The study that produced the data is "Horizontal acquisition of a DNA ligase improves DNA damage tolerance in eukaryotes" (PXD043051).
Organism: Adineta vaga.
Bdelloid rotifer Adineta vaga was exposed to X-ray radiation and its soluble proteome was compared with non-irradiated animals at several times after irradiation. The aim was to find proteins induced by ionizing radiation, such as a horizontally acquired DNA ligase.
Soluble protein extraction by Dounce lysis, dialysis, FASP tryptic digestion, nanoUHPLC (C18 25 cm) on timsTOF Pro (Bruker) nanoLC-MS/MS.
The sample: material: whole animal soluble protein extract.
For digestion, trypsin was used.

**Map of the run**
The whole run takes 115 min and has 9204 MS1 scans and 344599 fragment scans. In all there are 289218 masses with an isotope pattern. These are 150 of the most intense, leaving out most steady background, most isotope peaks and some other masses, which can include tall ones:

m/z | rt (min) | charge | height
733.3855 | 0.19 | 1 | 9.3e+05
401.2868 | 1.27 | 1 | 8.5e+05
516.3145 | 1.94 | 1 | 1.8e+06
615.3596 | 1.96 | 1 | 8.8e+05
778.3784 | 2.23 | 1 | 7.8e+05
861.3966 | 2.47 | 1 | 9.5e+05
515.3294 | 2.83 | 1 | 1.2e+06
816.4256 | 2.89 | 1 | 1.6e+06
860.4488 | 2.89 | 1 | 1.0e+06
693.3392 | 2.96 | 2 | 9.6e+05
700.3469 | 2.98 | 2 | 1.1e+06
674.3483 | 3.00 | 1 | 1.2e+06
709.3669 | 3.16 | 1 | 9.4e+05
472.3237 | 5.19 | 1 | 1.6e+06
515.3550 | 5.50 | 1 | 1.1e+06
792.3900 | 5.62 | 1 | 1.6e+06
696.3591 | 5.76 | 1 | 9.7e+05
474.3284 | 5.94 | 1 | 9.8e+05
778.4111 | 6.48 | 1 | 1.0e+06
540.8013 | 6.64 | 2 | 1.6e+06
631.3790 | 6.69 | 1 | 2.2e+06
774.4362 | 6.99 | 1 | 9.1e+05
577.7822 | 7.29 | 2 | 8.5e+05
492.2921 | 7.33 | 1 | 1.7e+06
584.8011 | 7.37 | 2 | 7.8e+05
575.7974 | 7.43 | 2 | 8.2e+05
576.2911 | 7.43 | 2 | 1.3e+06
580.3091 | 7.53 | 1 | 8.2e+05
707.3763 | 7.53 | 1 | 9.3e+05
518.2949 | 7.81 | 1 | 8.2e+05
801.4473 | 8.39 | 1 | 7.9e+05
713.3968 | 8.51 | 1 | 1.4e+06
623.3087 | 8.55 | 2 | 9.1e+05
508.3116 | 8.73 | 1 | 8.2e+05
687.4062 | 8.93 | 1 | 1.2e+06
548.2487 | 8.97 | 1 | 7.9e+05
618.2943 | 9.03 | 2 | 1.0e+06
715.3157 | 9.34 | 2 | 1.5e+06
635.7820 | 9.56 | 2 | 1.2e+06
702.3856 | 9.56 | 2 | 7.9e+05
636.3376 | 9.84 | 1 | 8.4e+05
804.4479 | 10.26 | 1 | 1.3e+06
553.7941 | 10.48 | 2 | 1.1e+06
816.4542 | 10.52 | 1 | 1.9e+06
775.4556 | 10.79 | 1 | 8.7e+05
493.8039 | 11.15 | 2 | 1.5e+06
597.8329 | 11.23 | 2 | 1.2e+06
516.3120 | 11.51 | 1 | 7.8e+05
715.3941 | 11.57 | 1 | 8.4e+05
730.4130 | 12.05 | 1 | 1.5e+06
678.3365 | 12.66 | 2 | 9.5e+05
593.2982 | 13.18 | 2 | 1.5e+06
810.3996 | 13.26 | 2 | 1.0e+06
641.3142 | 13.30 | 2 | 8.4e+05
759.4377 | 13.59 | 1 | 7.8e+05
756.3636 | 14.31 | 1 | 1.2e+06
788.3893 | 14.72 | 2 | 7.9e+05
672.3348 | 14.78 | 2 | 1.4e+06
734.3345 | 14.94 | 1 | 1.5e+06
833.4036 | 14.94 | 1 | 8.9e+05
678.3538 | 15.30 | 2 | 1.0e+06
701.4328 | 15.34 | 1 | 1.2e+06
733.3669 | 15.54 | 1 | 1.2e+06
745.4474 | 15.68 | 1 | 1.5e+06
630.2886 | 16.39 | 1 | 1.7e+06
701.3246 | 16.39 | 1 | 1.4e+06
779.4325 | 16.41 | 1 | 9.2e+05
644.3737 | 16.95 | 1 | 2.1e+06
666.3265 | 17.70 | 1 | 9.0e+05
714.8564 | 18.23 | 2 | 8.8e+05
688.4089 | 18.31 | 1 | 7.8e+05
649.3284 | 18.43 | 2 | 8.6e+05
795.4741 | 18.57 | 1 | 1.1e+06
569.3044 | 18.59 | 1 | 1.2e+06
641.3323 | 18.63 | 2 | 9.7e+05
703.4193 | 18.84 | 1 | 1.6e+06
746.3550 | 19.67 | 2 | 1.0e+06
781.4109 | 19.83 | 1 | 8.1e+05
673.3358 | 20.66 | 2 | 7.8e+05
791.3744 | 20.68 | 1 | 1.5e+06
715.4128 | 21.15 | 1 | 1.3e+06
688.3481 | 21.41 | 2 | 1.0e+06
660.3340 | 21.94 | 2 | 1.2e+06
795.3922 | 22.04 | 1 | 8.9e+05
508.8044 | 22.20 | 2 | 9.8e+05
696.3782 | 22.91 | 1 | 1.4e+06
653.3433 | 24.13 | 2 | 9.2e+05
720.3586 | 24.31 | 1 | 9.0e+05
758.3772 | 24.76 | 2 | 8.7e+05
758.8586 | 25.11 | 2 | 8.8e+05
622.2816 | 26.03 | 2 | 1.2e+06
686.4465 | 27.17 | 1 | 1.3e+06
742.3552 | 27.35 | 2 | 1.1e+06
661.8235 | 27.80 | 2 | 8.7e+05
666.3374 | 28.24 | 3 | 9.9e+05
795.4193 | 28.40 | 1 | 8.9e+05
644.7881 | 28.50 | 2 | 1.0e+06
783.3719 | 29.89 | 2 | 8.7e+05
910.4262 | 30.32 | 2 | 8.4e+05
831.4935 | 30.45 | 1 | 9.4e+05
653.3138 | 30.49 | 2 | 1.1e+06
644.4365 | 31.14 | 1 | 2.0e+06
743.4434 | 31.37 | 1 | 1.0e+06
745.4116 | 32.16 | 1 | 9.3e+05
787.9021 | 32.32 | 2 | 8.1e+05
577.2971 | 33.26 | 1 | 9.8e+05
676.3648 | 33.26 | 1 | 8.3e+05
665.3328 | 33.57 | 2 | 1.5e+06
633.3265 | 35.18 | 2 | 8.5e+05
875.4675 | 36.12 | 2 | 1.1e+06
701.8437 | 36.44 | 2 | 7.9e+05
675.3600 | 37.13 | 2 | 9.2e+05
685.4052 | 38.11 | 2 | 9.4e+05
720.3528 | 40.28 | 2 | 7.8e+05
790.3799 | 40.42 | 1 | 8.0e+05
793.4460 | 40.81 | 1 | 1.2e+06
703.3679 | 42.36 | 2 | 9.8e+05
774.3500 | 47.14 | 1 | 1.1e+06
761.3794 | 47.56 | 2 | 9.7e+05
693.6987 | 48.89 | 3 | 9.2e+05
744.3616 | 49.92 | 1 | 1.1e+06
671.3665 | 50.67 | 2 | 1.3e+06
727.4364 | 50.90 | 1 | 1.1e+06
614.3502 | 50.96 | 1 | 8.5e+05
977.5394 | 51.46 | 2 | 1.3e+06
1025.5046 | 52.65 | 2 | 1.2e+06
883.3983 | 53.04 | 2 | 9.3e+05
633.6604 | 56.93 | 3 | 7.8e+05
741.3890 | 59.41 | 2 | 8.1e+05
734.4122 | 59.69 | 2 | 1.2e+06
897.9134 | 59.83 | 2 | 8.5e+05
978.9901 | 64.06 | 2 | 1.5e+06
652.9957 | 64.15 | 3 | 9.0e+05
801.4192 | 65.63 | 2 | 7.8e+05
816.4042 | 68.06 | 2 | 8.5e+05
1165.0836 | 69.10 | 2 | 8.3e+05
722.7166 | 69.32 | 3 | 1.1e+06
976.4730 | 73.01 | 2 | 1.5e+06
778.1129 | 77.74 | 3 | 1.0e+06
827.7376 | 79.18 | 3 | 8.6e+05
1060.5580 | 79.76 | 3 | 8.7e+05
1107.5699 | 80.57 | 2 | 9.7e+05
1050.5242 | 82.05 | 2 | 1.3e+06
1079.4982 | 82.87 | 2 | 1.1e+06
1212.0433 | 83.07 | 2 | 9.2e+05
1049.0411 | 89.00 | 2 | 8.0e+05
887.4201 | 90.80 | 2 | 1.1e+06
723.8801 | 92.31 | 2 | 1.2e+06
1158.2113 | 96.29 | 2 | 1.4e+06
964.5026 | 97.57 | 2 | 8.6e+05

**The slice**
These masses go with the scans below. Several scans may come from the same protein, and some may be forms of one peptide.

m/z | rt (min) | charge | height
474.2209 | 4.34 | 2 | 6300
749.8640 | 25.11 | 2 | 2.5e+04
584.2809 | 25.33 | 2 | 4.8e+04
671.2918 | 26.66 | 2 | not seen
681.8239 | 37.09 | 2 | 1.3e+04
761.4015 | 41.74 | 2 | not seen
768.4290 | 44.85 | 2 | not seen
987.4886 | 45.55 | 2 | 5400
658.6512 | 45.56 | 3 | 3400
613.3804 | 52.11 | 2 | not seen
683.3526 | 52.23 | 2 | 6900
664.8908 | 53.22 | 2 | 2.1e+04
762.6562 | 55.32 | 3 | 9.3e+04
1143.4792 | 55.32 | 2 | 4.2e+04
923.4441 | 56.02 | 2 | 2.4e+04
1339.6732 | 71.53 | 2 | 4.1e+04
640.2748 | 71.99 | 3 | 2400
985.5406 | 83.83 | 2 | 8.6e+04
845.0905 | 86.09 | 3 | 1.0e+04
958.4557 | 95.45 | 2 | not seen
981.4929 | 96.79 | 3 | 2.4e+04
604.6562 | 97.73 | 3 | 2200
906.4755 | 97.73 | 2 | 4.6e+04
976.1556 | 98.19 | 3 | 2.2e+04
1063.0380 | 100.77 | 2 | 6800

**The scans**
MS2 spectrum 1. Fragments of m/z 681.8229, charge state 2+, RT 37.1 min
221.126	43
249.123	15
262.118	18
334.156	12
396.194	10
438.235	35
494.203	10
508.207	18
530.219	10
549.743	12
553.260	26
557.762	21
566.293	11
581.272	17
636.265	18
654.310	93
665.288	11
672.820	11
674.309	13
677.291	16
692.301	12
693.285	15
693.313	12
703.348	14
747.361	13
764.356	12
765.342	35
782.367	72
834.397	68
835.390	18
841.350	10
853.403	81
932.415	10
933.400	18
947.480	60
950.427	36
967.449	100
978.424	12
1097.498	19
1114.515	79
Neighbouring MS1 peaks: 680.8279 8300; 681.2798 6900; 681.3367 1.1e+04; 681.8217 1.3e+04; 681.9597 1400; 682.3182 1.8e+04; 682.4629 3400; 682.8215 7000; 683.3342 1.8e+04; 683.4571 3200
Labelled peaks: 438.235 y3+ +YQK | 553.260 y4+ +D | 654.310 y5+ +T | 782.367 y6+ +Q | 853.403 y7+ +A | 967.449 y8+ +N | 1114.515 y9+ +F | 557.762 y9++ | 249.123 b2+ +TF | 396.194 b3+ +F | 581.272 b5+ +NA | 764.356 y6-H2O+ | 765.342 y6-NH3+ | 835.390 y7-H2O+ | 950.427 y8-NH3+ | 1097.498 y9-NH3+ | 692.301 b6-NH3+ | 221.126 a2+ | 672.820 p-H2O++ | 262.118 int. FN | 508.207 int. QTDY
Putative peptide: TFFNAQTDYQK
ID confidence: 99%
Protein: VWFA domain-containing protein (XAT740_LOCUS14887, A0A814J2H1, Adineta ricciae)

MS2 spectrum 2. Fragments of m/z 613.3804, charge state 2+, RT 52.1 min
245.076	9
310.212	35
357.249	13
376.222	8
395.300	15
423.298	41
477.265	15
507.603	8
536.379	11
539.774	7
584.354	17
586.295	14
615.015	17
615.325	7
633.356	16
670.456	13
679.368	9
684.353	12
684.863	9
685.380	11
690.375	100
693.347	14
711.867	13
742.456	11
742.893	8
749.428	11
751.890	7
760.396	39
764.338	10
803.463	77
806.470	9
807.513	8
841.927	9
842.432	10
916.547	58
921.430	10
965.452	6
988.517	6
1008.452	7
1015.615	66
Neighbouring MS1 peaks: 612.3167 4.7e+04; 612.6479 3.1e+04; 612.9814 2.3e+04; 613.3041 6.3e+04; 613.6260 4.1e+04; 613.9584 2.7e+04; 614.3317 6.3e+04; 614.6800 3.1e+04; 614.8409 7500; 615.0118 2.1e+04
Labelled peaks: 376.222 y4+ | 477.265 y5+ +T | 633.356 y7+ +GV | 690.375 y8+ +G | 803.463 y9+ +I | 916.547 y10+ +I | 1015.615 y11+ +V | 310.212 b3+ +PIV | 423.298 b4+ +I | 536.379 b5+ +I | 395.300 a4+
Putative peptide: PIVIIGGVTATGK
ID confidence: 99%
Protein: Gluconokinase (BJG266_LOCUS647, A0A813MNJ1, Adineta steineri)

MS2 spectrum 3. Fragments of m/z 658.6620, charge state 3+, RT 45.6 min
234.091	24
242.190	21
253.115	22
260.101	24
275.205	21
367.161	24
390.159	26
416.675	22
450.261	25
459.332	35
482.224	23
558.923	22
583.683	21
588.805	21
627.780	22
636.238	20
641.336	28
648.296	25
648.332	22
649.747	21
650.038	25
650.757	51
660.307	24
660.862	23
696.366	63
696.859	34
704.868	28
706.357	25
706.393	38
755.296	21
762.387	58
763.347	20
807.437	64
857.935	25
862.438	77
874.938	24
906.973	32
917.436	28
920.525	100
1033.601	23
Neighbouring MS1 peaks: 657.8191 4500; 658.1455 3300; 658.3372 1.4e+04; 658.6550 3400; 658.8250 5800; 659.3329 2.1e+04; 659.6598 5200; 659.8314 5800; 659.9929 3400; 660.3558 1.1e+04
Labelled peaks: 275.205 y2+ +KK | 459.332 y4+ +AL | 706.393 y6+ +C[Carbamidomethyl]S | 807.437 y7+ +T | 920.525 y8+ +I | 1033.601 y9+ +I | 704.868 y12++ +QSC[Carbamidomethyl] | 762.387 y13++ +N[Deamidated] | 862.438 y15++ +SL | 588.805 y10-NH3++ | 696.366 y12-NH3++
Putative peptide: YSSLN[Deamidated]QSC[Carbamidomethyl]IITC[Carbamidomethyl]SALKK
ID confidence: 90%
Close rivals: YSSLNQ[Deamidated]SC[Carbamidomethyl]IITC[Carbamidomethyl]SALKK - 5%
Too few site-determining ions to place the modification firmly.
Protein: Gluconokinase (BJG266_LOCUS647, A0A813MNJ1, Adineta steineri)

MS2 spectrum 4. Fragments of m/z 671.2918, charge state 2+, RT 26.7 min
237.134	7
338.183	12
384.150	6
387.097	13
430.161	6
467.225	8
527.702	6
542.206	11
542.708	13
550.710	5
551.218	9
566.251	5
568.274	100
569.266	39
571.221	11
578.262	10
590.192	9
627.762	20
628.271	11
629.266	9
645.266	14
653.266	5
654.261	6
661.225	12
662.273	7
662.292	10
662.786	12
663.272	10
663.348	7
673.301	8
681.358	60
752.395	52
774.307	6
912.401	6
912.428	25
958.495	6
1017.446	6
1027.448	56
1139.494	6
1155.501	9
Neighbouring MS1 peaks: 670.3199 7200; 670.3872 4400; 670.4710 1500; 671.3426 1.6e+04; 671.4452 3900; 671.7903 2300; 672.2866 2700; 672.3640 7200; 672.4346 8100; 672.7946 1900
Labelled peaks: no ion series assigned
Putative peptide: no confident match

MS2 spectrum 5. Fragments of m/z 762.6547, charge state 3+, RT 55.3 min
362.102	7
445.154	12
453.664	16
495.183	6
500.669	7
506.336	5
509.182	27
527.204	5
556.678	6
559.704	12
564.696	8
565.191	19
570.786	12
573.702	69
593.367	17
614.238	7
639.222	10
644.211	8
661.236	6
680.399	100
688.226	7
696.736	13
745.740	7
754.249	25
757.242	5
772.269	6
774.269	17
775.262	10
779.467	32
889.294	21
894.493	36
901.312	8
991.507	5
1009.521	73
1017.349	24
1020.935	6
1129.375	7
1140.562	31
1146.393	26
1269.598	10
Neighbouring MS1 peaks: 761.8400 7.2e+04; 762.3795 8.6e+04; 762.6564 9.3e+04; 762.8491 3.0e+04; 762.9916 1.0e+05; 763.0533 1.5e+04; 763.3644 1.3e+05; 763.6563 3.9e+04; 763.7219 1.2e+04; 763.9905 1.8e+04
Labelled peaks: 1140.562 y10+ | 570.786 y10++ | 1269.598 y11+ +E | 1020.935 y18++ | 527.204 b5+ | 614.238 b6+ +S | 774.269 b7+ +C[Carbamidomethyl] | 889.294 b8+ +D | 445.154 b8++ | 1017.349 b9+ +Q | 509.182 b9++ | 1146.393 b10+ +E | 573.702 b10++ | 757.242 b7-NH3+ | 500.669 b9-NH3++ | 1129.375 b10-NH3+ | 564.696 b10-H2O++ | 565.191 b10-NH3++
Putative peptide: NMGHSSC[Carbamidomethyl]DQEM[Oxidation]TDVT[Dehydrated]SFITK
ID confidence: 10%
Close rivals: NMGHSSC[Carbamidomethyl]DQEM[Oxidation]TDVTSFIT[Dehydrated]K - 10%; NMGHSSC[Carbamidomethyl]DQEM[Oxidation]T[Dehydrated]DVTSFITK - 10%; NMGHSSC[Carbamidomethyl]DQEM[Oxidation]TDVTS[Dehydrated]FITK - 5%
Too few site-determining ions to place the modification firmly.
Protein: palmitoyl-protein hydrolase (XAT740_LOCUS791, A0A813PZI4, Adineta ricciae), if the peptide is right

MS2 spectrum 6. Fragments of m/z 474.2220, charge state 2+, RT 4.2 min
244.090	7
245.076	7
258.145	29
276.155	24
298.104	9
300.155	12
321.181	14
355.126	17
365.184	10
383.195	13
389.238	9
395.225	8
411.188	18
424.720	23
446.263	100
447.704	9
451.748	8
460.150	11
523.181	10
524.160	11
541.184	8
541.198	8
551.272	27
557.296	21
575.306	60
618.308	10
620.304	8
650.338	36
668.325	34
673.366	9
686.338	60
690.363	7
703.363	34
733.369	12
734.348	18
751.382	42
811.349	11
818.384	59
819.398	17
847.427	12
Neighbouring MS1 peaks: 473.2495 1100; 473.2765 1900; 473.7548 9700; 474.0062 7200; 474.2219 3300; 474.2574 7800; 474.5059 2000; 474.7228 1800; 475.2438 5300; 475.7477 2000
Labelled peaks: 276.155 y2+ +EK | 389.238 y3+ +I | 446.263 y4+ +G | 575.306 y5+ +E | 703.363 y6+ +Q | 818.384 y7+ +D | 245.076 b2+ +ED | 258.145 y2-H2O+ | 557.296 y5-H2O+ | 686.338 y6-NH3+ | 355.126 b3-H2O+ | 541.184 b5-H2O+ | 244.090 int. DQ | 300.155 int. EGI
Putative peptide: EDQEGIEK
ID confidence: 98%
Protein: palmitoyl-protein hydrolase (XAT740_LOCUS791, A0A813PZI4, Adineta ricciae)

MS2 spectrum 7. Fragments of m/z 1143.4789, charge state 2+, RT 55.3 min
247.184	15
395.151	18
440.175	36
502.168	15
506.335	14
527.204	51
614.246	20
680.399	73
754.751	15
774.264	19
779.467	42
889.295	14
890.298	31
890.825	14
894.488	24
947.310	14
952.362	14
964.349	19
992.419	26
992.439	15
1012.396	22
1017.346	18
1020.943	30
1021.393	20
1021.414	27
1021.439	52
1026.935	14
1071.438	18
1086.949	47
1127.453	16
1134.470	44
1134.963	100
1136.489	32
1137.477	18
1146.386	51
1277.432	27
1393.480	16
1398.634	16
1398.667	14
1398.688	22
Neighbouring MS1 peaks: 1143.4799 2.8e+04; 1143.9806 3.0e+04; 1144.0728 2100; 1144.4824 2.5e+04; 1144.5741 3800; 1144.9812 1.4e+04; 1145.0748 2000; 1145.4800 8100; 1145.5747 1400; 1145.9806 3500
Labelled peaks: 992.419 y17++ | 1020.943 y18++ +G | 440.175 b4+ | 527.204 b5+ +S | 614.246 b6+ +S | 774.264 b7+ +C[Carbamidomethyl] | 889.295 b8+ +D | 1017.346 b9+ +Q | 1146.386 b10+ +E | 1134.470 p-H2O++ | 1134.963 p-NH3++ | 1021.439 y18++ iso1
Putative peptide: NMGHSSC[Carbamidomethyl]DQEM[Oxidation]TDVT[Dehydrated]SFITK
ID confidence: 10%
Close rivals: NMGHSSC[Carbamidomethyl]DQEM[Oxidation]TDVTSFIT[Dehydrated]K - 10%; NMGHSSC[Carbamidomethyl]DQEM[Oxidation]T[Dehydrated]DVTSFITK - 10%; NMGHSSC[Carbamidomethyl]DQEM[Oxidation]TDVTS[Dehydrated]FITK - 5%
Too few site-determining ions to place the modification firmly.
Protein: palmitoyl-protein hydrolase (XAT740_LOCUS791, A0A813PZI4, Adineta ricciae), if the peptide is right

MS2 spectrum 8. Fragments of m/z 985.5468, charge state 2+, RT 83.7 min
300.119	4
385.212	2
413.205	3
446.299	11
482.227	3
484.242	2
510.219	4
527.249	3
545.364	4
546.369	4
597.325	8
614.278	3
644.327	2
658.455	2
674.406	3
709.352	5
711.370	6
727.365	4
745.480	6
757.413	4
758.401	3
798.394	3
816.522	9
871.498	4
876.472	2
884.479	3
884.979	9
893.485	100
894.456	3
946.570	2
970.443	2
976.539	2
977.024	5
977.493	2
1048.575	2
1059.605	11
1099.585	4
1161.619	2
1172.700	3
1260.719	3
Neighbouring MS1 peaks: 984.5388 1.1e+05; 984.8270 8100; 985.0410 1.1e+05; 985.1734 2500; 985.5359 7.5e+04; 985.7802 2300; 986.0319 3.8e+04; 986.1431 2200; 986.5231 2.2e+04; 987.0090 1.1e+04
Labelled peaks: 446.299 y4+ | 545.364 y5+ +V | 658.455 y6+ +L | 745.480 y7+ +S | 816.522 y8+ +A | 1059.605 y10+ +NE | 1172.700 y11+ +L | 893.485 y17++ | 385.212 b4+ | 727.365 b7+ +DLN | 798.394 b8+ +A | 884.479 y17-H2O++ | 884.979 y17-NH3++ | 482.227 b5-H2O+ | 709.352 b7-H2O+ | 894.456 b9-NH3+ | 976.539 p-H2O++ | 977.024 p-NH3++ | 614.278 int. P[Oxidation]SDLNA
Putative peptide: AIP[Oxidation]SDLNALNEASLVSLVK
ID confidence: 65%
Protein: Troponin I (EDS130_LOCUS21228, A0A814QUF3, Adineta ricciae), if the peptide is right

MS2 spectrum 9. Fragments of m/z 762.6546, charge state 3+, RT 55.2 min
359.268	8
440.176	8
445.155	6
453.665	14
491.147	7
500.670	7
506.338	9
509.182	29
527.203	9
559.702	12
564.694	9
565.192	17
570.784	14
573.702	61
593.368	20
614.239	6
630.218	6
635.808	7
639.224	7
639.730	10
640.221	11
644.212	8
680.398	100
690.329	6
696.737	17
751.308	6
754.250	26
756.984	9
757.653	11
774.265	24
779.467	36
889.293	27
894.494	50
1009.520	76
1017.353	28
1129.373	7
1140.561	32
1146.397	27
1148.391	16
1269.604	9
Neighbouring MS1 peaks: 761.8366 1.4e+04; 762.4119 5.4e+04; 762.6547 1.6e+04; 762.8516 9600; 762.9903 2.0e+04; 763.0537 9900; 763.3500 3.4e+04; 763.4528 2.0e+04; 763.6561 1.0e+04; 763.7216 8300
Labelled peaks: 1140.561 y10+ | 570.784 y10++ | 1269.604 y11+ +E | 440.176 b4+ | 527.203 b5+ +S | 614.239 b6+ +S | 774.265 b7+ +C[Carbamidomethyl] | 889.293 b8+ +D | 445.155 b8++ | 1017.353 b9+ +Q | 509.182 b9++ | 1146.397 b10+ +E | 573.702 b10++ | 690.329 y12-H2O++ | 500.670 b9-NH3++ | 1129.373 b10-NH3+ | 564.694 b10-H2O++ | 565.192 b10-NH3++ | 756.984 p-NH3+++
Putative peptide: NMGHSSC[Carbamidomethyl]DQEM[Oxidation]TDVT[Dehydrated]SFITK
ID confidence: 10%
Close rivals: NMGHSSC[Carbamidomethyl]DQEM[Oxidation]TDVTSFIT[Dehydrated]K - 10%; NMGHSSC[Carbamidomethyl]DQEM[Oxidation]T[Dehydrated]DVTSFITK - 10%; NMGHSSC[Carbamidomethyl]DQEM[Oxidation]TDVTS[Dehydrated]FITK - 5%
Too few site-determining ions to place the modification firmly.
Protein: palmitoyl-protein hydrolase (XAT740_LOCUS791, A0A813PZI4, Adineta ricciae), if the peptide is right

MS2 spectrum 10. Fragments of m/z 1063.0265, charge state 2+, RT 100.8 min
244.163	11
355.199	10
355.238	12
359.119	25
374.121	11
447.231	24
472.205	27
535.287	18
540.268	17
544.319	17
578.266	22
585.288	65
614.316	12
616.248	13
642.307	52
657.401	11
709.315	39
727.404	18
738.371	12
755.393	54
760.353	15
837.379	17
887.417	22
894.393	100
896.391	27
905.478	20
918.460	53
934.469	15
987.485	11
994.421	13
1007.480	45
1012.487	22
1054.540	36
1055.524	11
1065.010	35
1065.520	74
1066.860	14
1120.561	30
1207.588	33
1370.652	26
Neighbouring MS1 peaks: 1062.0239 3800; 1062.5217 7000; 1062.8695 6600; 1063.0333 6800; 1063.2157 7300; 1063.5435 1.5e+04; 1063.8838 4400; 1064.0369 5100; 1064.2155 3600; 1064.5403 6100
Labelled peaks: 447.231 y4+ | 578.266 y5+ +M | 709.315 y6+ +M | 837.379 y7+ +Q | 894.393 y8+ +G | 1007.480 y9+ +L | 1120.561 y10+ +I | 1207.588 y11+ +S | 1370.652 y12+ +Y | 359.119 b3+ +DDQ | 472.205 b4+ +L | 585.288 b5+ +L | 642.307 b6+ +G | 755.393 b7+ +L | 918.460 b8+ +Y | 738.371 b7-NH3+ | 987.485 b9-H2O+ | 614.316 a6+
Putative peptide: DDQLLGLYSILGQMMNASR
ID confidence: 99%
Protein: VWFA domain-containing protein (XAT740_LOCUS14887, A0A814J2H1, Adineta ricciae)

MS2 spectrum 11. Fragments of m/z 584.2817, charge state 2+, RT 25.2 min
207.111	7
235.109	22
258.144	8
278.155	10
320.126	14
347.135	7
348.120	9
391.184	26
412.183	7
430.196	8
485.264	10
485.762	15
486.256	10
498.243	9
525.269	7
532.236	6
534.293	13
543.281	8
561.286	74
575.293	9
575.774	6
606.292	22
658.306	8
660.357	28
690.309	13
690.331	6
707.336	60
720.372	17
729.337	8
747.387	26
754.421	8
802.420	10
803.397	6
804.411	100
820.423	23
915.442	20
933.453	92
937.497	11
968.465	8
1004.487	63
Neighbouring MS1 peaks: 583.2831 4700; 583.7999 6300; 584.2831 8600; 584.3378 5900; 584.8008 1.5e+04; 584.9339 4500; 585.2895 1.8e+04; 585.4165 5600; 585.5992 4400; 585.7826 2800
Labelled peaks: 391.184 y3+ +DEK | 561.286 y5+ +GL | 660.357 y6+ +V | 747.387 y7+ +S | 804.411 y8+ +G | 933.453 y9+ +E | 1004.487 y10+ +A | 235.109 b2+ +YA | 258.144 y2-H2O+ | 486.256 y4-H2O+ | 543.281 y5-H2O+ | 915.442 y9-H2O+ | 207.111 a2+ | 575.774 p-NH3++
Putative peptide: YAEGSVGLDEK
ID confidence: 99%
Protein: VWFA domain-containing protein (XAT740_LOCUS14887, A0A814J2H1, Adineta ricciae) (or a close relative)

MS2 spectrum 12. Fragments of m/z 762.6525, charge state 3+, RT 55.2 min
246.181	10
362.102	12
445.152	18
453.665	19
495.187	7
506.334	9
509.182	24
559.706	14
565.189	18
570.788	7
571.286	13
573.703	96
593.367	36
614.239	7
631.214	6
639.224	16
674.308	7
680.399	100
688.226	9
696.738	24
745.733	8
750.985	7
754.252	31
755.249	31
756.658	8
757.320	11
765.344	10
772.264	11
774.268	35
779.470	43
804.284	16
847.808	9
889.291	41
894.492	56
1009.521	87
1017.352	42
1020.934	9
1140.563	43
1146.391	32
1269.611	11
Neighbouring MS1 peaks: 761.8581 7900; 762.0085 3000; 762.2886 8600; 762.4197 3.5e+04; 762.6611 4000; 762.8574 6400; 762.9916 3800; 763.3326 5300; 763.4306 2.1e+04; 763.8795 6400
Labelled peaks: 1140.563 y10+ | 570.788 y10++ | 1269.611 y11+ +E | 1020.934 y18++ | 614.239 b6+ | 774.268 b7+ +C[Carbamidomethyl] | 889.291 b8+ +D | 445.152 b8++ | 1017.352 b9+ +Q | 509.182 b9++ | 1146.391 b10+ +E | 573.703 b10++ | 755.249 b13++ +M[Oxidation]TD | 565.189 b10-NH3++ | 756.658 p-H2O+++
Putative peptide: NMGHSSC[Carbamidomethyl]DQEM[Oxidation]TDVT[Dehydrated]SFITK
ID confidence: 10%
Close rivals: NMGHSSC[Carbamidomethyl]DQEM[Oxidation]TDVTSFIT[Dehydrated]K - 10%; NMGHSSC[Carbamidomethyl]DQEM[Oxidation]TDVTS[Dehydrated]FITK - 10%; NMGHSSC[Carbamidomethyl]DQEM[Oxidation]T[Dehydrated]DVTSFITK - 5%
Too few site-determining ions to place the modification firmly.
Protein: palmitoyl-protein hydrolase (XAT740_LOCUS791, A0A813PZI4, Adineta ricciae), if the peptide is right

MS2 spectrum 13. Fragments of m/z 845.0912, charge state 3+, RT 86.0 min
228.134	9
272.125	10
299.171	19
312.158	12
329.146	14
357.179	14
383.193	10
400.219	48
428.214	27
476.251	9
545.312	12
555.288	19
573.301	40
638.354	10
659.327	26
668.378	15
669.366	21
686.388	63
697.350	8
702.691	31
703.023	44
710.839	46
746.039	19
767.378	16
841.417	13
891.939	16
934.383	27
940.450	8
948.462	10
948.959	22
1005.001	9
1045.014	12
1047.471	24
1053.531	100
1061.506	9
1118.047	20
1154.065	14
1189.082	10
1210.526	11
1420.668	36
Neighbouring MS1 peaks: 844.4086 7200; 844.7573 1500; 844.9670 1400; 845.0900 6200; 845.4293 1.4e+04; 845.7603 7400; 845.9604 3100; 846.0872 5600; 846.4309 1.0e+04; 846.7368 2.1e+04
Labelled peaks: 659.327 y5+ | 934.383 y7+ +C[Carbamidomethyl]D | 1047.471 y8+ +I | 1210.526 y9+ +Y | 1420.668 y11+ +PL | 710.839 y11++ | 767.378 y12++ +L | 948.462 y15++ +NTF | 1005.001 y16++ +I | 1053.531 y17++ +P | 1118.047 y18++ +E | 1189.082 y20++ +AA | 228.134 b3+ +GVA | 299.171 b4+ +A | 428.214 b5+ +E | 638.354 b7+ +PI | 1045.014 y17-NH3++ | 400.219 a5+ | 272.125 int. AAE | 476.251 int. INTF | 573.301 int. PINTF | 686.388 int. PINTFL | 948.959 y15++ iso1
Putative peptide: GVAAEPINTFLPLYIC[Carbamidomethyl]DAHFER
ID confidence: 99%
Protein: VWFA domain-containing protein (XAT740_LOCUS14887, A0A814J2H1, Adineta ricciae)

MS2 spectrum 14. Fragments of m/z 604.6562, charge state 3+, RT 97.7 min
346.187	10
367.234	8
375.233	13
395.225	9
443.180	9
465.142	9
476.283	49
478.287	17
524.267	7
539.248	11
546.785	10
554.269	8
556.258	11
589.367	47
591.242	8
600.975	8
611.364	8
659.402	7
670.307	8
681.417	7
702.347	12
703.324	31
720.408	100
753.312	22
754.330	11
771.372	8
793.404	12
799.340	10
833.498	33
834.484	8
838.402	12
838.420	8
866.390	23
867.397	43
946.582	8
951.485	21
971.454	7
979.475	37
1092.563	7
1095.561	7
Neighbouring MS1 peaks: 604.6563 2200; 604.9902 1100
Labelled peaks: 375.233 y3+ +LSR | 476.283 y4+ +T | 589.367 y5+ +L | 720.408 y6+ +M | 833.498 y7+ +I | 946.582 y8+ +L | 556.258 b5+ | 703.324 b6+ +F | 866.390 b7+ +Y | 979.475 b8+ +L | 1092.563 b9+ +I | 838.402 a7+ | 951.485 a8+ | 443.180 int. PTED | 539.248 int. DFYL | 753.312 int. PTEDFY
Putative peptide: LPTEDFYLIMLTLSR
ID confidence: 99%
Protein: Gluconokinase (BJG266_LOCUS647, A0A813MNJ1, Adineta steineri)

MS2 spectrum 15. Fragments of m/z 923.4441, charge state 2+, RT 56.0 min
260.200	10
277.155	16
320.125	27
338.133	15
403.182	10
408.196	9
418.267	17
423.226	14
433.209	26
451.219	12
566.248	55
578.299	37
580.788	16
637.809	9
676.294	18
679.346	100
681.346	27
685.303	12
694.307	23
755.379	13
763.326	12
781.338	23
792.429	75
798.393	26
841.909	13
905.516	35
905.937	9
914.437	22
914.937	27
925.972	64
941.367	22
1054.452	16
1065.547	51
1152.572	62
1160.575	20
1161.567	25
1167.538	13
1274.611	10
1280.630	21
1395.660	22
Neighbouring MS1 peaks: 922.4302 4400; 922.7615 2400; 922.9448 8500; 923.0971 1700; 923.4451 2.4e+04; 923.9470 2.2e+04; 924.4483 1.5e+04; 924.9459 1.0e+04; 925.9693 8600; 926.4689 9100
Relative to scan 3, the neutral mass is about 128.09 Da lighter. Moved by the same mass, divided by the ion's charge: that scan's y6+ to 578.299 (y5+ here), y7+ to 679.346 (y6+ here), y8+ to 792.429 (y7+ here), y9+ to 905.516 (y8+ here), y15++ to 798.393 (y14++ here).
Labelled peaks: 260.200 y2+ +LK | 418.267 y4+ +SA | 578.299 y5+ +C[Carbamidomethyl] | 679.346 y6+ +T | 792.429 y7+ +I | 905.516 y8+ +I | 1065.547 y9+ +C[Carbamidomethyl] | 1152.572 y10+ +S | 1280.630 y11+ +Q | 1395.660 y12+ +N[Deamidated] | 798.393 y14++ +SL | 841.909 y15++ +S | 338.133 b3+ +YSS | 451.219 b4+ +L | 566.248 b5+ +N[Deamidated] | 694.307 b6+ +Q | 781.338 b7+ +S | 941.367 b8+ +C[Carbamidomethyl] | 1054.452 b9+ +I | 1167.538 b10+ +I | 320.125 b3-H2O+ | 433.209 b4-H2O+ | 676.294 b6-H2O+ | 763.326 b7-H2O+ | 423.226 a4+ | 914.437 p-H2O++ | 914.937 p-NH3++ | 403.182 int. SSLN[Deamidated]
Putative peptide: YSSLN[Deamidated]QSC[Carbamidomethyl]IITC[Carbamidomethyl]SALK
ID confidence: 99%
Protein: Gluconokinase (BJG266_LOCUS647, A0A813MNJ1, Adineta steineri)

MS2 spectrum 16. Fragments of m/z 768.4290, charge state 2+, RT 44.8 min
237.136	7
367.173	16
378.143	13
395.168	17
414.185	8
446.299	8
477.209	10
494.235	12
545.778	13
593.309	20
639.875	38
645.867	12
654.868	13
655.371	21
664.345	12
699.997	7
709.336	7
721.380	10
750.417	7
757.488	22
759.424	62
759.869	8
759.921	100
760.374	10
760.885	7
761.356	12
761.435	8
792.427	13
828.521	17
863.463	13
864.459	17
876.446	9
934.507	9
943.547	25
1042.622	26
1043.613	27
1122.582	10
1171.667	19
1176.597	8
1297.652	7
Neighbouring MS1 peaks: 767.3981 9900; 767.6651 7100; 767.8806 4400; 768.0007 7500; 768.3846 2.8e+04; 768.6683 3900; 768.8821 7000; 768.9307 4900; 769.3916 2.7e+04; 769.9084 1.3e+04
Labelled peaks: 446.299 y4+ | 757.488 y7+ +PTL | 828.521 y8+ +A | 943.547 y9+ +D | 1042.622 y10+ +V | 639.875 y12++ +HV | 395.168 b3+ +QEH | 494.235 b4+ +V | 593.309 b5+ +V | 545.778 b10++ | 378.143 b3-NH3+ | 477.209 b4-NH3+ | 761.356 b7-H2O+ | 367.173 a3+ | 759.424 p-H2O++ | 759.921 p-NH3++ | 237.136 int. HV
Putative peptide: QEHVVDAPTLISVK
ID confidence: 99%
Protein: VWFA domain-containing protein (XAT740_LOCUS14887, A0A814J2H1, Adineta ricciae)

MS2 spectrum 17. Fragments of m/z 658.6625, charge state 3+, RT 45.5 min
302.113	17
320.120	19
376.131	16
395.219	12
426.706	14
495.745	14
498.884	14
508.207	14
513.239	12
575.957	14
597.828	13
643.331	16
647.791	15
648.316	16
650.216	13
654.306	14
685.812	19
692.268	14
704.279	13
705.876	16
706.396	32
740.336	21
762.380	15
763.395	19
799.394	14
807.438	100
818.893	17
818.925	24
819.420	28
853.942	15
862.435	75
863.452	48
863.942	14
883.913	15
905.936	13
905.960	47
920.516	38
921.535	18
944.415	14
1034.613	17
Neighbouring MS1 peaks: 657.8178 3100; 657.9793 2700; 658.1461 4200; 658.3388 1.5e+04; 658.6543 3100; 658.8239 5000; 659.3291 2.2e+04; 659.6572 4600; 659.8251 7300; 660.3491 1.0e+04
The same precursor as scan 3 and at about the same time. The peaks in common include scan 3's y6+, y7+, y8+, y13++ and y15++.
Labelled peaks: 706.396 y6+ | 807.438 y7+ +T | 920.516 y8+ +I | 762.380 y13++ | 818.925 y14++ +L | 862.435 y15++ +S | 905.960 y16++ +S | 395.219 y7-H2O++ | 853.942 y15-NH3++ | 320.120 b3-H2O+ | 905.936 b16-NH3++ | 819.420 y14++ iso1
Putative peptide: YSSLN[Deamidated]QSC[Carbamidomethyl]IITC[Carbamidomethyl]SALKK
ID confidence: 60%
Close rivals: YSSLNQ[Deamidated]SC[Carbamidomethyl]IITC[Carbamidomethyl]SALKK - 25%
Too few site-determining ions to place the modification firmly.
Protein: Gluconokinase (BJG266_LOCUS647, A0A813MNJ1, Adineta steineri)

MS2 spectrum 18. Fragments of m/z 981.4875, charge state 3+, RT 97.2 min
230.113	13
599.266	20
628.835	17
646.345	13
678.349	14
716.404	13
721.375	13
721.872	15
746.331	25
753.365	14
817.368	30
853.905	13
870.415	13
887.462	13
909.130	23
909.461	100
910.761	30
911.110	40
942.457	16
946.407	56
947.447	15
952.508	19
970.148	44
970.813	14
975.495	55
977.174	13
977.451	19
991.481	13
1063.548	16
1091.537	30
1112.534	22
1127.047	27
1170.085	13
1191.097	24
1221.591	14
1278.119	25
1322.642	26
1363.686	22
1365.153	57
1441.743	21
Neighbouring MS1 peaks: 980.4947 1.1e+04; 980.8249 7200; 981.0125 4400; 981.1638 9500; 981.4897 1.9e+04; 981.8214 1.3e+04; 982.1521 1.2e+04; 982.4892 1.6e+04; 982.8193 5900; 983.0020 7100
Labelled peaks: 599.266 y4+ | 746.331 y5+ +F | 817.368 y6+ +A | 946.407 y7+ +E | 1091.537 y19++ | 1221.591 y21++ +IF | 1278.119 y22++ +L | 230.113 b2+ +QT | 1063.548 b20++ | 753.365 y6-CH4SO+ | 975.495 p-H2O+++
Putative peptide: QTASLIFLHGLGDVGTSWLEAFNM[Oxidation]YR
ID confidence: 90%
Protein: palmitoyl-protein hydrolase (XAT740_LOCUS791, A0A813PZI4, Adineta ricciae)

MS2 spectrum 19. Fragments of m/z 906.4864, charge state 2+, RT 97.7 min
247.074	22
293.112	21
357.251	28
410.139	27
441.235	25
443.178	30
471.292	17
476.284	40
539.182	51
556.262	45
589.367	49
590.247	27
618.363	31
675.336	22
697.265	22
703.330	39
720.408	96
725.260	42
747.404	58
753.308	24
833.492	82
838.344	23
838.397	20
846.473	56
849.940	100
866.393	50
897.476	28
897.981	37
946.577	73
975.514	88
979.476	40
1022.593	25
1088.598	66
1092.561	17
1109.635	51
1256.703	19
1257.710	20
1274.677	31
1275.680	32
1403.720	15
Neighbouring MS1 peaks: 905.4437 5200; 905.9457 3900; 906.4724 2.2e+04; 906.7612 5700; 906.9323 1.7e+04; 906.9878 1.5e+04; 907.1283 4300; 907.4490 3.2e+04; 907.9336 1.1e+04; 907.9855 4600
The same neutral mass as scan 14, in a different charge state and at about the same time. Shared peaks include that scan's b7+, b8+, b9+, y4+, y5+, y6+, y7+ and y8+.
Labelled peaks: 476.284 y4+ | 589.367 y5+ +L | 720.408 y6+ +M | 833.492 y7+ +I | 946.577 y8+ +L | 1109.635 y9+ +Y | 1256.703 y10+ +F | 849.940 y14++ | 441.235 b4+ | 556.262 b5+ +D | 703.330 b6+ +F | 866.393 b7+ +Y | 979.476 b8+ +L | 1092.561 b9+ +I | 675.336 a6+ | 838.397 a7+ | 897.476 p-H2O++ | 443.178 int. PTED | 590.247 int. PTEDF | 753.308 int. PTEDFY | 897.981 p-H2O++ iso1 | 1257.710 y10+ iso1
Putative peptide: LPTEDFYLIMLTLSR
ID confidence: 99%
Protein: Gluconokinase (BJG266_LOCUS647, A0A813MNJ1, Adineta steineri)

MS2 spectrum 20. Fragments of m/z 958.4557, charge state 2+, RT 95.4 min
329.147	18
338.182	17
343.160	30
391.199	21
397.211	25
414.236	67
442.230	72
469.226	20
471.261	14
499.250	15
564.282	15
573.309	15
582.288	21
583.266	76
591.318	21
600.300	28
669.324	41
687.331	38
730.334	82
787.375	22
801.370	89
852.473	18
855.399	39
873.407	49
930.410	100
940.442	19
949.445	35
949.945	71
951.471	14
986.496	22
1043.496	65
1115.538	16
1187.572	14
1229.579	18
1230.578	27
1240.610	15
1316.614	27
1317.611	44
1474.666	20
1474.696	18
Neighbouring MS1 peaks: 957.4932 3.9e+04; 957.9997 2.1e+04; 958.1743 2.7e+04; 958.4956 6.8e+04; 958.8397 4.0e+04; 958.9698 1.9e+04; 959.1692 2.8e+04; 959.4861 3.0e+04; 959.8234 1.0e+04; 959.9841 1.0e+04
Labelled peaks: 338.182 y2+ +YR | 469.226 y3+ +M | 583.266 y4+ +N | 730.334 y5+ +F | 801.370 y6+ +A | 930.410 y7+ +E | 1043.496 y8+ +L | 1229.579 y9+ +W | 1316.614 y10+ +S | 1474.666 y12+ +GT | 787.375 y13++ +V | 343.160 b4+ | 442.230 b5+ +V | 499.250 b6+ +G | 600.300 b7+ +T | 687.331 b8+ +S | 873.407 b9+ +W | 986.496 b10+ +L | 1115.538 b11+ +E | 582.288 b7-H2O+ | 669.324 b8-H2O+ | 855.399 b9-H2O+ | 414.236 a5+ | 949.445 p-H2O++ | 949.945 p-NH3++ | 329.147 int. GDVG | 1317.611 y10+ iso1
Putative peptide: GLGDVGTSWLEAFNMYR
ID confidence: 99%
Protein: palmitoyl-protein hydrolase (XAT740_LOCUS791, A0A813PZI4, Adineta ricciae)

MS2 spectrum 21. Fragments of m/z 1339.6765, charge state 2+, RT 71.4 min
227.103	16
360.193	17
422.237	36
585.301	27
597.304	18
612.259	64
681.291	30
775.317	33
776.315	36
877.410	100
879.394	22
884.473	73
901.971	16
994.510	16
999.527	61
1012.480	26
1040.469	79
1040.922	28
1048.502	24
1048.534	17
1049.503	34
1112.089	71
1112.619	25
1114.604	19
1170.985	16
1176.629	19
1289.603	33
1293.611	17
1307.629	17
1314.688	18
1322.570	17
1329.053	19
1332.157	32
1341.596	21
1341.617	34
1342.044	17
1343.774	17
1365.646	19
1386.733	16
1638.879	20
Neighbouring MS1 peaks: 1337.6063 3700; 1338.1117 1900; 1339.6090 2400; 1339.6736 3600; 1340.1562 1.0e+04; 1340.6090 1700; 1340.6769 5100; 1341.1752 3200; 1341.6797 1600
Labelled peaks: no ion series assigned
Putative peptide: not identified

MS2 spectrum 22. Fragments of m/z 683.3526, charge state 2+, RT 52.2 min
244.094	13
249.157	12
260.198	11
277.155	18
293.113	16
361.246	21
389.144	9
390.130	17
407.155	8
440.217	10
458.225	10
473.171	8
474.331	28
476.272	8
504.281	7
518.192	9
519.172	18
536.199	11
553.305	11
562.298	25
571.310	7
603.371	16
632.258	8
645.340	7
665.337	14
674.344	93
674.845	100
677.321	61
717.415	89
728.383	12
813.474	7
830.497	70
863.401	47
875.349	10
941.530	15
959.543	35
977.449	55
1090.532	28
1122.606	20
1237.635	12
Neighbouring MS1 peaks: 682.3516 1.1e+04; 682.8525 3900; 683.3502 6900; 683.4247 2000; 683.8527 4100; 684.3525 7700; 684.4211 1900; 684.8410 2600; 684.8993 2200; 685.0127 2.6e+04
Labelled peaks: 260.198 y2+ +IK | 361.246 y3+ +T | 474.331 y4+ +L | 603.371 y5+ +E | 717.415 y6+ +N | 830.497 y7+ +I | 959.543 y8+ +E | 1122.606 y9+ +Y | 1237.635 y10+ +D | 244.094 b2+ +QD | 407.155 b3+ +Y | 536.199 b4+ +E | 813.474 y7-NH3+ | 941.530 y8-H2O+ | 389.144 b3-H2O+ | 390.130 b3-NH3+ | 518.192 b4-H2O+ | 519.172 b4-NH3+ | 632.258 b5-NH3+ | 875.349 b7-NH3+ | 674.344 p-H2O++ | 674.845 p-NH3++ | 293.113 int. YE | 458.225 int. NELT
Putative peptide: QDYEINELTIK
ID confidence: 99%
Protein: Troponin I (EDS130_LOCUS21228, A0A814QUF3, Adineta ricciae)
Probably co-isolated: LYINWDSAGTAR, charge 2, m/z 683.85; its peaks: 277.155 b2+ | 504.281 b4+ | 562.298 y6+ | 677.321 y7+ | 863.401 y8+ | 977.449 y9+ | 1090.532 y10+

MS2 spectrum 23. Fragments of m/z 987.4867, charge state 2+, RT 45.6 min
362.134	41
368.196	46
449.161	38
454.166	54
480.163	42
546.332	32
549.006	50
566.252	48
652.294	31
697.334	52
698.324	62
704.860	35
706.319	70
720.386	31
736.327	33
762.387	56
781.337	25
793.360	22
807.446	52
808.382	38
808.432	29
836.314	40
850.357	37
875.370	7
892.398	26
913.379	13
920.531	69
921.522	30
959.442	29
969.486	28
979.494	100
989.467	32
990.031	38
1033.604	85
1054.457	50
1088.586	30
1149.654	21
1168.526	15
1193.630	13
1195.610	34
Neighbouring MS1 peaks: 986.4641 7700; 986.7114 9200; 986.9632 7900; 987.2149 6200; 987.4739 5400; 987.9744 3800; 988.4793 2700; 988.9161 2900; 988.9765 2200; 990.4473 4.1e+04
The same neutral mass as scan 3, in a different charge state and at about the same time. The peaks in common include scan 3's y7+, y8+, y9+, y12++ and y13++.
Labelled peaks: 807.446 y7+ | 920.531 y8+ +I | 1033.604 y9+ +I | 1193.630 y10+ +C[Carbamidomethyl] | 704.860 y12++ +QS | 762.387 y13++ +N[Deamidated] | 566.252 b5+ | 781.337 b7+ +QS | 1054.457 b9+ +C[Carbamidomethyl]I
Putative peptide: YSSLN[Deamidated]QSC[Carbamidomethyl]IITC[Carbamidomethyl]SALKK
ID confidence: 85%
Protein: Gluconokinase (BJG266_LOCUS647, A0A813MNJ1, Adineta steineri)

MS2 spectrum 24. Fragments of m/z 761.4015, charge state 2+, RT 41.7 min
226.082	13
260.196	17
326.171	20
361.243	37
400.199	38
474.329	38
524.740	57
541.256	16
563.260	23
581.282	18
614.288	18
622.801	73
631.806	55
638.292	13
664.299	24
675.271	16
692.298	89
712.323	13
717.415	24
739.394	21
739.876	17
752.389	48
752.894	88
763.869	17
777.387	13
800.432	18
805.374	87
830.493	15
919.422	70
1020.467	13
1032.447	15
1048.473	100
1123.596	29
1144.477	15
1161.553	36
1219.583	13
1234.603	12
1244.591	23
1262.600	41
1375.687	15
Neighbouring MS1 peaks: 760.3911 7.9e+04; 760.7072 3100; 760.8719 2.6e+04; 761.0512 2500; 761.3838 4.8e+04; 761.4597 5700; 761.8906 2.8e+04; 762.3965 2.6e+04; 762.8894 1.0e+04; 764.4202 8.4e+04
Relative to scan 22, this peptide measures about 156.10 Da heavier. Recurring here: that scan's y2+, y3+, y4+, y6+ and y7+. Shifted by that mass: that scan's b2+ to 400.199 (b3+ here), b3+ to 563.260 (b4+ here), b4+ to 692.298 (b5+ here).
Labelled peaks: 260.196 y2+ +IK | 361.243 y3+ +T | 474.329 y4+ +L | 717.415 y6+ +NE | 830.493 y7+ +I | 400.199 b3+ +RQD | 563.260 b4+ +Y | 692.298 b5+ +E | 805.374 b6+ +I | 919.422 b7+ +N | 1048.473 b8+ +E | 524.740 b8++ | 1161.553 b9+ +L | 581.282 b9++ | 1262.600 b10+ +T | 631.806 b10++ | 1375.687 b11+ +I | 675.271 b5-NH3+ | 1244.591 b10-H2O+ | 622.801 b10-H2O++ | 777.387 a6+ | 1234.603 a10+ | 752.389 p-H2O++ | 752.894 p-NH3++
Putative peptide: RQDYEINELTIK
ID confidence: 99%
Protein: Troponin I (EDS130_LOCUS21228, A0A814QUF3, Adineta ricciae)

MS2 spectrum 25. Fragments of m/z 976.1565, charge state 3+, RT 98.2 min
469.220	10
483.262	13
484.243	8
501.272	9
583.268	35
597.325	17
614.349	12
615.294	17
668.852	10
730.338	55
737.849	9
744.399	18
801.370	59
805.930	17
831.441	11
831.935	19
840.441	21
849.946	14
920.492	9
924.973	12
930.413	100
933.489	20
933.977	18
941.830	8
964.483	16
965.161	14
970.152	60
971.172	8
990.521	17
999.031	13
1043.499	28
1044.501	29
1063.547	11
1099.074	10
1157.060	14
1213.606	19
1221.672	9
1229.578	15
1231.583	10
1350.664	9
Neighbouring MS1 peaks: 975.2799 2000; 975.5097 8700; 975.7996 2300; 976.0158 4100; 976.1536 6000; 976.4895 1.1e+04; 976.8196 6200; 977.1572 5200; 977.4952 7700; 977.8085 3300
Relative to scan 18, the neutral mass is about 15.99 Da lighter. Recurring here: scan 18's b20++. Moved by the same mass, divided by the ion's charge: that scan's y4+ to 583.268, y5+ to 730.338, y6+ to 801.370, y7+ to 930.413, y21++ to 1213.606.
Labelled peaks: 469.220 y3+ +MYR | 583.268 y4+ +N | 730.338 y5+ +F | 801.370 y6+ +A | 930.413 y7+ +E | 1043.499 y8+ +L | 1229.578 y9+ +W | 615.294 y9++ | 737.849 y12++ +GTS | 1157.060 y20++ | 1213.606 y21++ +I | 501.272 b5+ | 614.349 b6+ +I | 805.930 b16++ | 999.031 b19++ +SWL | 1063.547 b20++ +E | 1099.074 b21++ +A | 483.262 b5-H2O+ | 484.243 b5-NH3+ | 597.325 b6-NH3+ | 744.399 b7-NH3+ | 1221.672 b12-NH3+ | 668.852 b13-NH3++ | 840.441 b17-H2O++ | 933.489 b18-H2O++ | 933.977 b18-NH3++ | 990.521 b19-NH3++ | 970.152 p-H2O+++ | 1044.501 y8+ iso1
Putative peptide: QTASLIFLHGLGDVGTSWLEAFNMYR
ID confidence: 90%
Protein: palmitoyl-protein hydrolase (XAT740_LOCUS791, A0A813PZI4, Adineta ricciae)

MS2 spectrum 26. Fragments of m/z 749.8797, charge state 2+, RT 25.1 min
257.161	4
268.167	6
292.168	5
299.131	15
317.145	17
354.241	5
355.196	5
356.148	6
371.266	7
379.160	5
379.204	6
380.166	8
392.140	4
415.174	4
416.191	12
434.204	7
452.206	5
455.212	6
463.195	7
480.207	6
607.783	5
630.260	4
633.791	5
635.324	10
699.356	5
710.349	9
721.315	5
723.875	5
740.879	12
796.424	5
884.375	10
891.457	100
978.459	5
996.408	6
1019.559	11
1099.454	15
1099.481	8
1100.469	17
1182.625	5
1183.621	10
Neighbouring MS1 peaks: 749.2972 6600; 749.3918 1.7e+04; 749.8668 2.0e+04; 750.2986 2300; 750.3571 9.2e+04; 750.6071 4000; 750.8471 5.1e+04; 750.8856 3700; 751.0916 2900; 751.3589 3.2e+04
Labelled peaks: 891.457 y7+ | 1019.559 y8+ +K | 1182.625 y9+ +Y | 635.324 y10++ +S | 699.356 y11++ +Q | 317.145 b3+ +TQS | 480.207 b4+ +Y | 257.161 y2-NH3+ | 299.131 b3-H2O+ | 740.879 p-H2O++ | 355.196 int. KPE | 379.160 int. QSY | 455.212 int. PEEV
Putative peptide: TQSYKPEEVYVR
ID confidence: 90%
Protein: Uncharacterized protein (EDS130_LOCUS14234, A0A816EZG6, Adineta ricciae)

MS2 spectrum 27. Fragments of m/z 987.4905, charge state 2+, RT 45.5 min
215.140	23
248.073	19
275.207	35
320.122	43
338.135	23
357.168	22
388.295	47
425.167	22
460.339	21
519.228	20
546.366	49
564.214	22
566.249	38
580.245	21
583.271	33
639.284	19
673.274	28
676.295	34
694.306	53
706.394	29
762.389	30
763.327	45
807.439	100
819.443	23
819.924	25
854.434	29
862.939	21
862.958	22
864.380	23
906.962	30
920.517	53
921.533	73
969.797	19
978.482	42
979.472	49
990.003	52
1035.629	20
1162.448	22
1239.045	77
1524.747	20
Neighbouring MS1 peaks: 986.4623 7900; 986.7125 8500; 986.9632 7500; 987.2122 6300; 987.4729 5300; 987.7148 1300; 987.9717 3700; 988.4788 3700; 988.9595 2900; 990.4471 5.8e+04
The same neutral mass as scan 3, in a different charge state and at about the same time. Shared peaks include scan 3's y2+, y6+, y7+, y8+ and y13++.
Labelled peaks: 275.207 y2+ +KK | 388.295 y3+ +L | 546.366 y5+ +SA | 706.394 y6+ +C[Carbamidomethyl] | 807.439 y7+ +T | 920.517 y8+ +I | 762.389 y13++ | 338.135 b3+ +YSS | 566.249 b5+ +LN[Deamidated] | 694.306 b6+ +Q | 320.122 b3-H2O+ | 676.295 b6-H2O+ | 763.327 b7-H2O+ | 978.482 p-H2O++ | 215.140 int. IT
Putative peptide: YSSLN[Deamidated]QSC[Carbamidomethyl]IITC[Carbamidomethyl]SALKK
ID confidence: 85%
Close rivals: YSSLNQ[Deamidated]SC[Carbamidomethyl]IITC[Carbamidomethyl]SALKK - 10%
Too few site-determining ions to place the modification firmly.
Protein: Gluconokinase (BJG266_LOCUS647, A0A813MNJ1, Adineta steineri)

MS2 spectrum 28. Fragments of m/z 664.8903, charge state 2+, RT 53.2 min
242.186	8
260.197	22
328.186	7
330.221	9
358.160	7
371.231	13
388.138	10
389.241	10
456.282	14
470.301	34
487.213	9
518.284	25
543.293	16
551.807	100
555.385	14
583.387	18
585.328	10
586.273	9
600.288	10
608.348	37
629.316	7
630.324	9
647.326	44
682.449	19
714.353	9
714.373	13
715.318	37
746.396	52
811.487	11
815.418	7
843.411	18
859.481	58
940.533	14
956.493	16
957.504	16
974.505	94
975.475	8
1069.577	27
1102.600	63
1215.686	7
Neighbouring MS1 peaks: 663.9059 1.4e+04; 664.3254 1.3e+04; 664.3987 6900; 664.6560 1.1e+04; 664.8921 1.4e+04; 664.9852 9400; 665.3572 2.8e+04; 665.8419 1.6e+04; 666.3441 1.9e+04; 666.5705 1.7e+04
Labelled peaks: 260.197 y2+ +IK | 389.241 y3+ +E | 518.284 y4+ +E | 647.326 y5+ +E | 746.396 y6+ +V | 859.481 y7+ +L | 974.505 y8+ +D | 1102.600 y9+ +K | 551.807 y9++ | 1215.686 y10+ +L | 608.348 y10++ | 470.301 b4+ | 583.387 b5+ +L | 682.449 b6+ +V | 811.487 b7+ +E | 940.533 b8+ +E | 1069.577 b9+ +E | 242.186 y2-H2O+ | 371.231 y3-H2O+ | 629.316 y5-H2O+ | 956.493 y8-H2O+ | 543.293 y9-NH3++ | 555.385 a5+ | 328.186 int. DLV | 358.160 int. VEE | 388.138 int. EEE | 456.282 int. KDLV | 957.504 y8-H2O+ iso1
Putative peptide: LLKDLVEEEIK
ID confidence: 99%
Protein: palmitoyl-protein hydrolase (XAT740_LOCUS791, A0A813PZI4, Adineta ricciae)

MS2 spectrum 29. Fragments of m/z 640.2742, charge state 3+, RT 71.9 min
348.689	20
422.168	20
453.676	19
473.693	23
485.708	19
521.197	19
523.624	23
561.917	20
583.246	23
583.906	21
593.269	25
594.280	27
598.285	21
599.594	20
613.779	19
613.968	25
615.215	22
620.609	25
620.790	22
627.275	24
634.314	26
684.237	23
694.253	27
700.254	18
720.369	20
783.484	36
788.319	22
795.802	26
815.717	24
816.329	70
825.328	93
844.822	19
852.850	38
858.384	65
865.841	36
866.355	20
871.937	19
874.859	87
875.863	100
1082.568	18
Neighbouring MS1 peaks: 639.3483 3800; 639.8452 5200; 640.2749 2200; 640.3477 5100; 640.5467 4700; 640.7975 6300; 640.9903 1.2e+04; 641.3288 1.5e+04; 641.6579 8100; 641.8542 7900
Labelled peaks: no ion series assigned
Putative peptide: no peptide assigned

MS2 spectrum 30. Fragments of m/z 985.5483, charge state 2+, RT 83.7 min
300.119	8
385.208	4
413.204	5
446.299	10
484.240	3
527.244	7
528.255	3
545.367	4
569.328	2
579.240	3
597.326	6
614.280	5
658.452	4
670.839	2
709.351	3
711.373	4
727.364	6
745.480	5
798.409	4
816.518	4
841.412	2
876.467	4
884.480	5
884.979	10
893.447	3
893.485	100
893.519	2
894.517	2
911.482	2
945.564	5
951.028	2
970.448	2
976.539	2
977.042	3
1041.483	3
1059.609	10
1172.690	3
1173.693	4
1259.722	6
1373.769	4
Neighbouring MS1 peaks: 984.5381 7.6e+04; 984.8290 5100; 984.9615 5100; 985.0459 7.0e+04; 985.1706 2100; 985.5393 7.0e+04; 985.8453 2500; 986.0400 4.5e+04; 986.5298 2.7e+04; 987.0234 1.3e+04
Labelled peaks: no ion series assigned
Putative peptide: no confident match

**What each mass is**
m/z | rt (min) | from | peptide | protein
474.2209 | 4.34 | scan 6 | EDQEGIEK | palmitoyl-protein hydrolase (A0A813PZI4)
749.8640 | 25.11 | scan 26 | TQSYKPEEVYVR | Uncharacterized protein (A0A816EZG6)
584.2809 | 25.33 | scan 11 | YAEGSVGLDEK | VWFA domain-containing protein (A0A814J2H1) (or a close relative)
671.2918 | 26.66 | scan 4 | unknown | -
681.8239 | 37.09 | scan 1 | TFFNAQTDYQK | VWFA domain-containing protein (A0A814J2H1)
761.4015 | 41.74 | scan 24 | RQDYEINELTIK | Troponin I (A0A814QUF3)
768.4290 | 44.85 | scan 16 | QEHVVDAPTLISVK | VWFA domain-containing protein (A0A814J2H1)
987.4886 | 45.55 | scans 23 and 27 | YSSLN[Deamidated]QSC[Carbamidomethyl]IITC[Carbamidomethyl]SALKK (site uncertain) | Gluconokinase (A0A813MNJ1)
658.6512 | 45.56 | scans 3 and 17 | YSSLN[Deamidated]QSC[Carbamidomethyl]IITC[Carbamidomethyl]SALKK (site uncertain) | Gluconokinase (A0A813MNJ1)
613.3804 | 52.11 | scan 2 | PIVIIGGVTATGK | Gluconokinase (A0A813MNJ1)
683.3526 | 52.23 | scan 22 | QDYEINELTIK | Troponin I (A0A814QUF3)
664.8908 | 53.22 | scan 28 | LLKDLVEEEIK | palmitoyl-protein hydrolase (A0A813PZI4)
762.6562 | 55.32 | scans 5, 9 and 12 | NMGHSSC[Carbamidomethyl]DQEM[Oxidation]TDVT[Dehydrated]SFITK (only a guess) | palmitoyl-protein hydrolase (A0A813PZI4), if the peptide is right
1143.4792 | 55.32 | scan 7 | NMGHSSC[Carbamidomethyl]DQEM[Oxidation]TDVT[Dehydrated]SFITK (only a guess) | palmitoyl-protein hydrolase (A0A813PZI4), if the peptide is right
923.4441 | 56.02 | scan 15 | YSSLN[Deamidated]QSC[Carbamidomethyl]IITC[Carbamidomethyl]SALK | Gluconokinase (A0A813MNJ1)
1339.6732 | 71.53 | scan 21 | unknown | -
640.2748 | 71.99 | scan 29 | unknown | -
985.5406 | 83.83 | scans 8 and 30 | AIP[Oxidation]SDLNALNEASLVSLVK (uncertain) | Troponin I (A0A814QUF3), if the peptide is right
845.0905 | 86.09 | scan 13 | GVAAEPINTFLPLYIC[Carbamidomethyl]DAHFER | VWFA domain-containing protein (A0A814J2H1)
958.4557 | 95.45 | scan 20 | GLGDVGTSWLEAFNMYR | palmitoyl-protein hydrolase (A0A813PZI4)
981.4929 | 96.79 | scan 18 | QTASLIFLHGLGDVGTSWLEAFNM[Oxidation]YR | palmitoyl-protein hydrolase (A0A813PZI4)
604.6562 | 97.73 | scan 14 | LPTEDFYLIMLTLSR | Gluconokinase (A0A813MNJ1)
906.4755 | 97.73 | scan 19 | LPTEDFYLIMLTLSR | Gluconokinase (A0A813MNJ1)
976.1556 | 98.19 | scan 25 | QTASLIFLHGLGDVGTSWLEAFNMYR | palmitoyl-protein hydrolase (A0A813PZI4)
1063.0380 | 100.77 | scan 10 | DDQLLGLYSILGQMMNASR | VWFA domain-containing protein (A0A814J2H1)

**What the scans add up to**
- Scans 1, 10, 11, 13 and 16: 5 peptides of VWFA domain-containing protein (XAT740_LOCUS14887, A0A814J2H1, Adineta ricciae). These scans cover residues 191-201, 441-454, 515-536, 558-576 and 820-830 of its 997 residues. 1 of the peptides could also come from a close relative.
- Scans 2, 3, 14, 15, 17, 19, 23 and 27: 4 peptides of Gluconokinase (BJG266_LOCUS647, A0A813MNJ1, Adineta steineri). These scans cover residues 2-14, 69-85 and 104-118 of its 181 residues.
- Scans 6, 18, 20, 25 and 28: 4 peptides of palmitoyl-protein hydrolase (XAT740_LOCUS791, A0A813PZI4, Adineta ricciae). These scans cover residues 14-39, 82-89 and 93-103 of its 228 residues. Scans 5, 7, 9 and 12 may belong here too.
- Scans 22 and 24: 2 peptides of Troponin I (EDS130_LOCUS21228, A0A814QUF3, Adineta ricciae). These scans cover residues 121-132 of its 209 residues. Scan 8 may belong here too.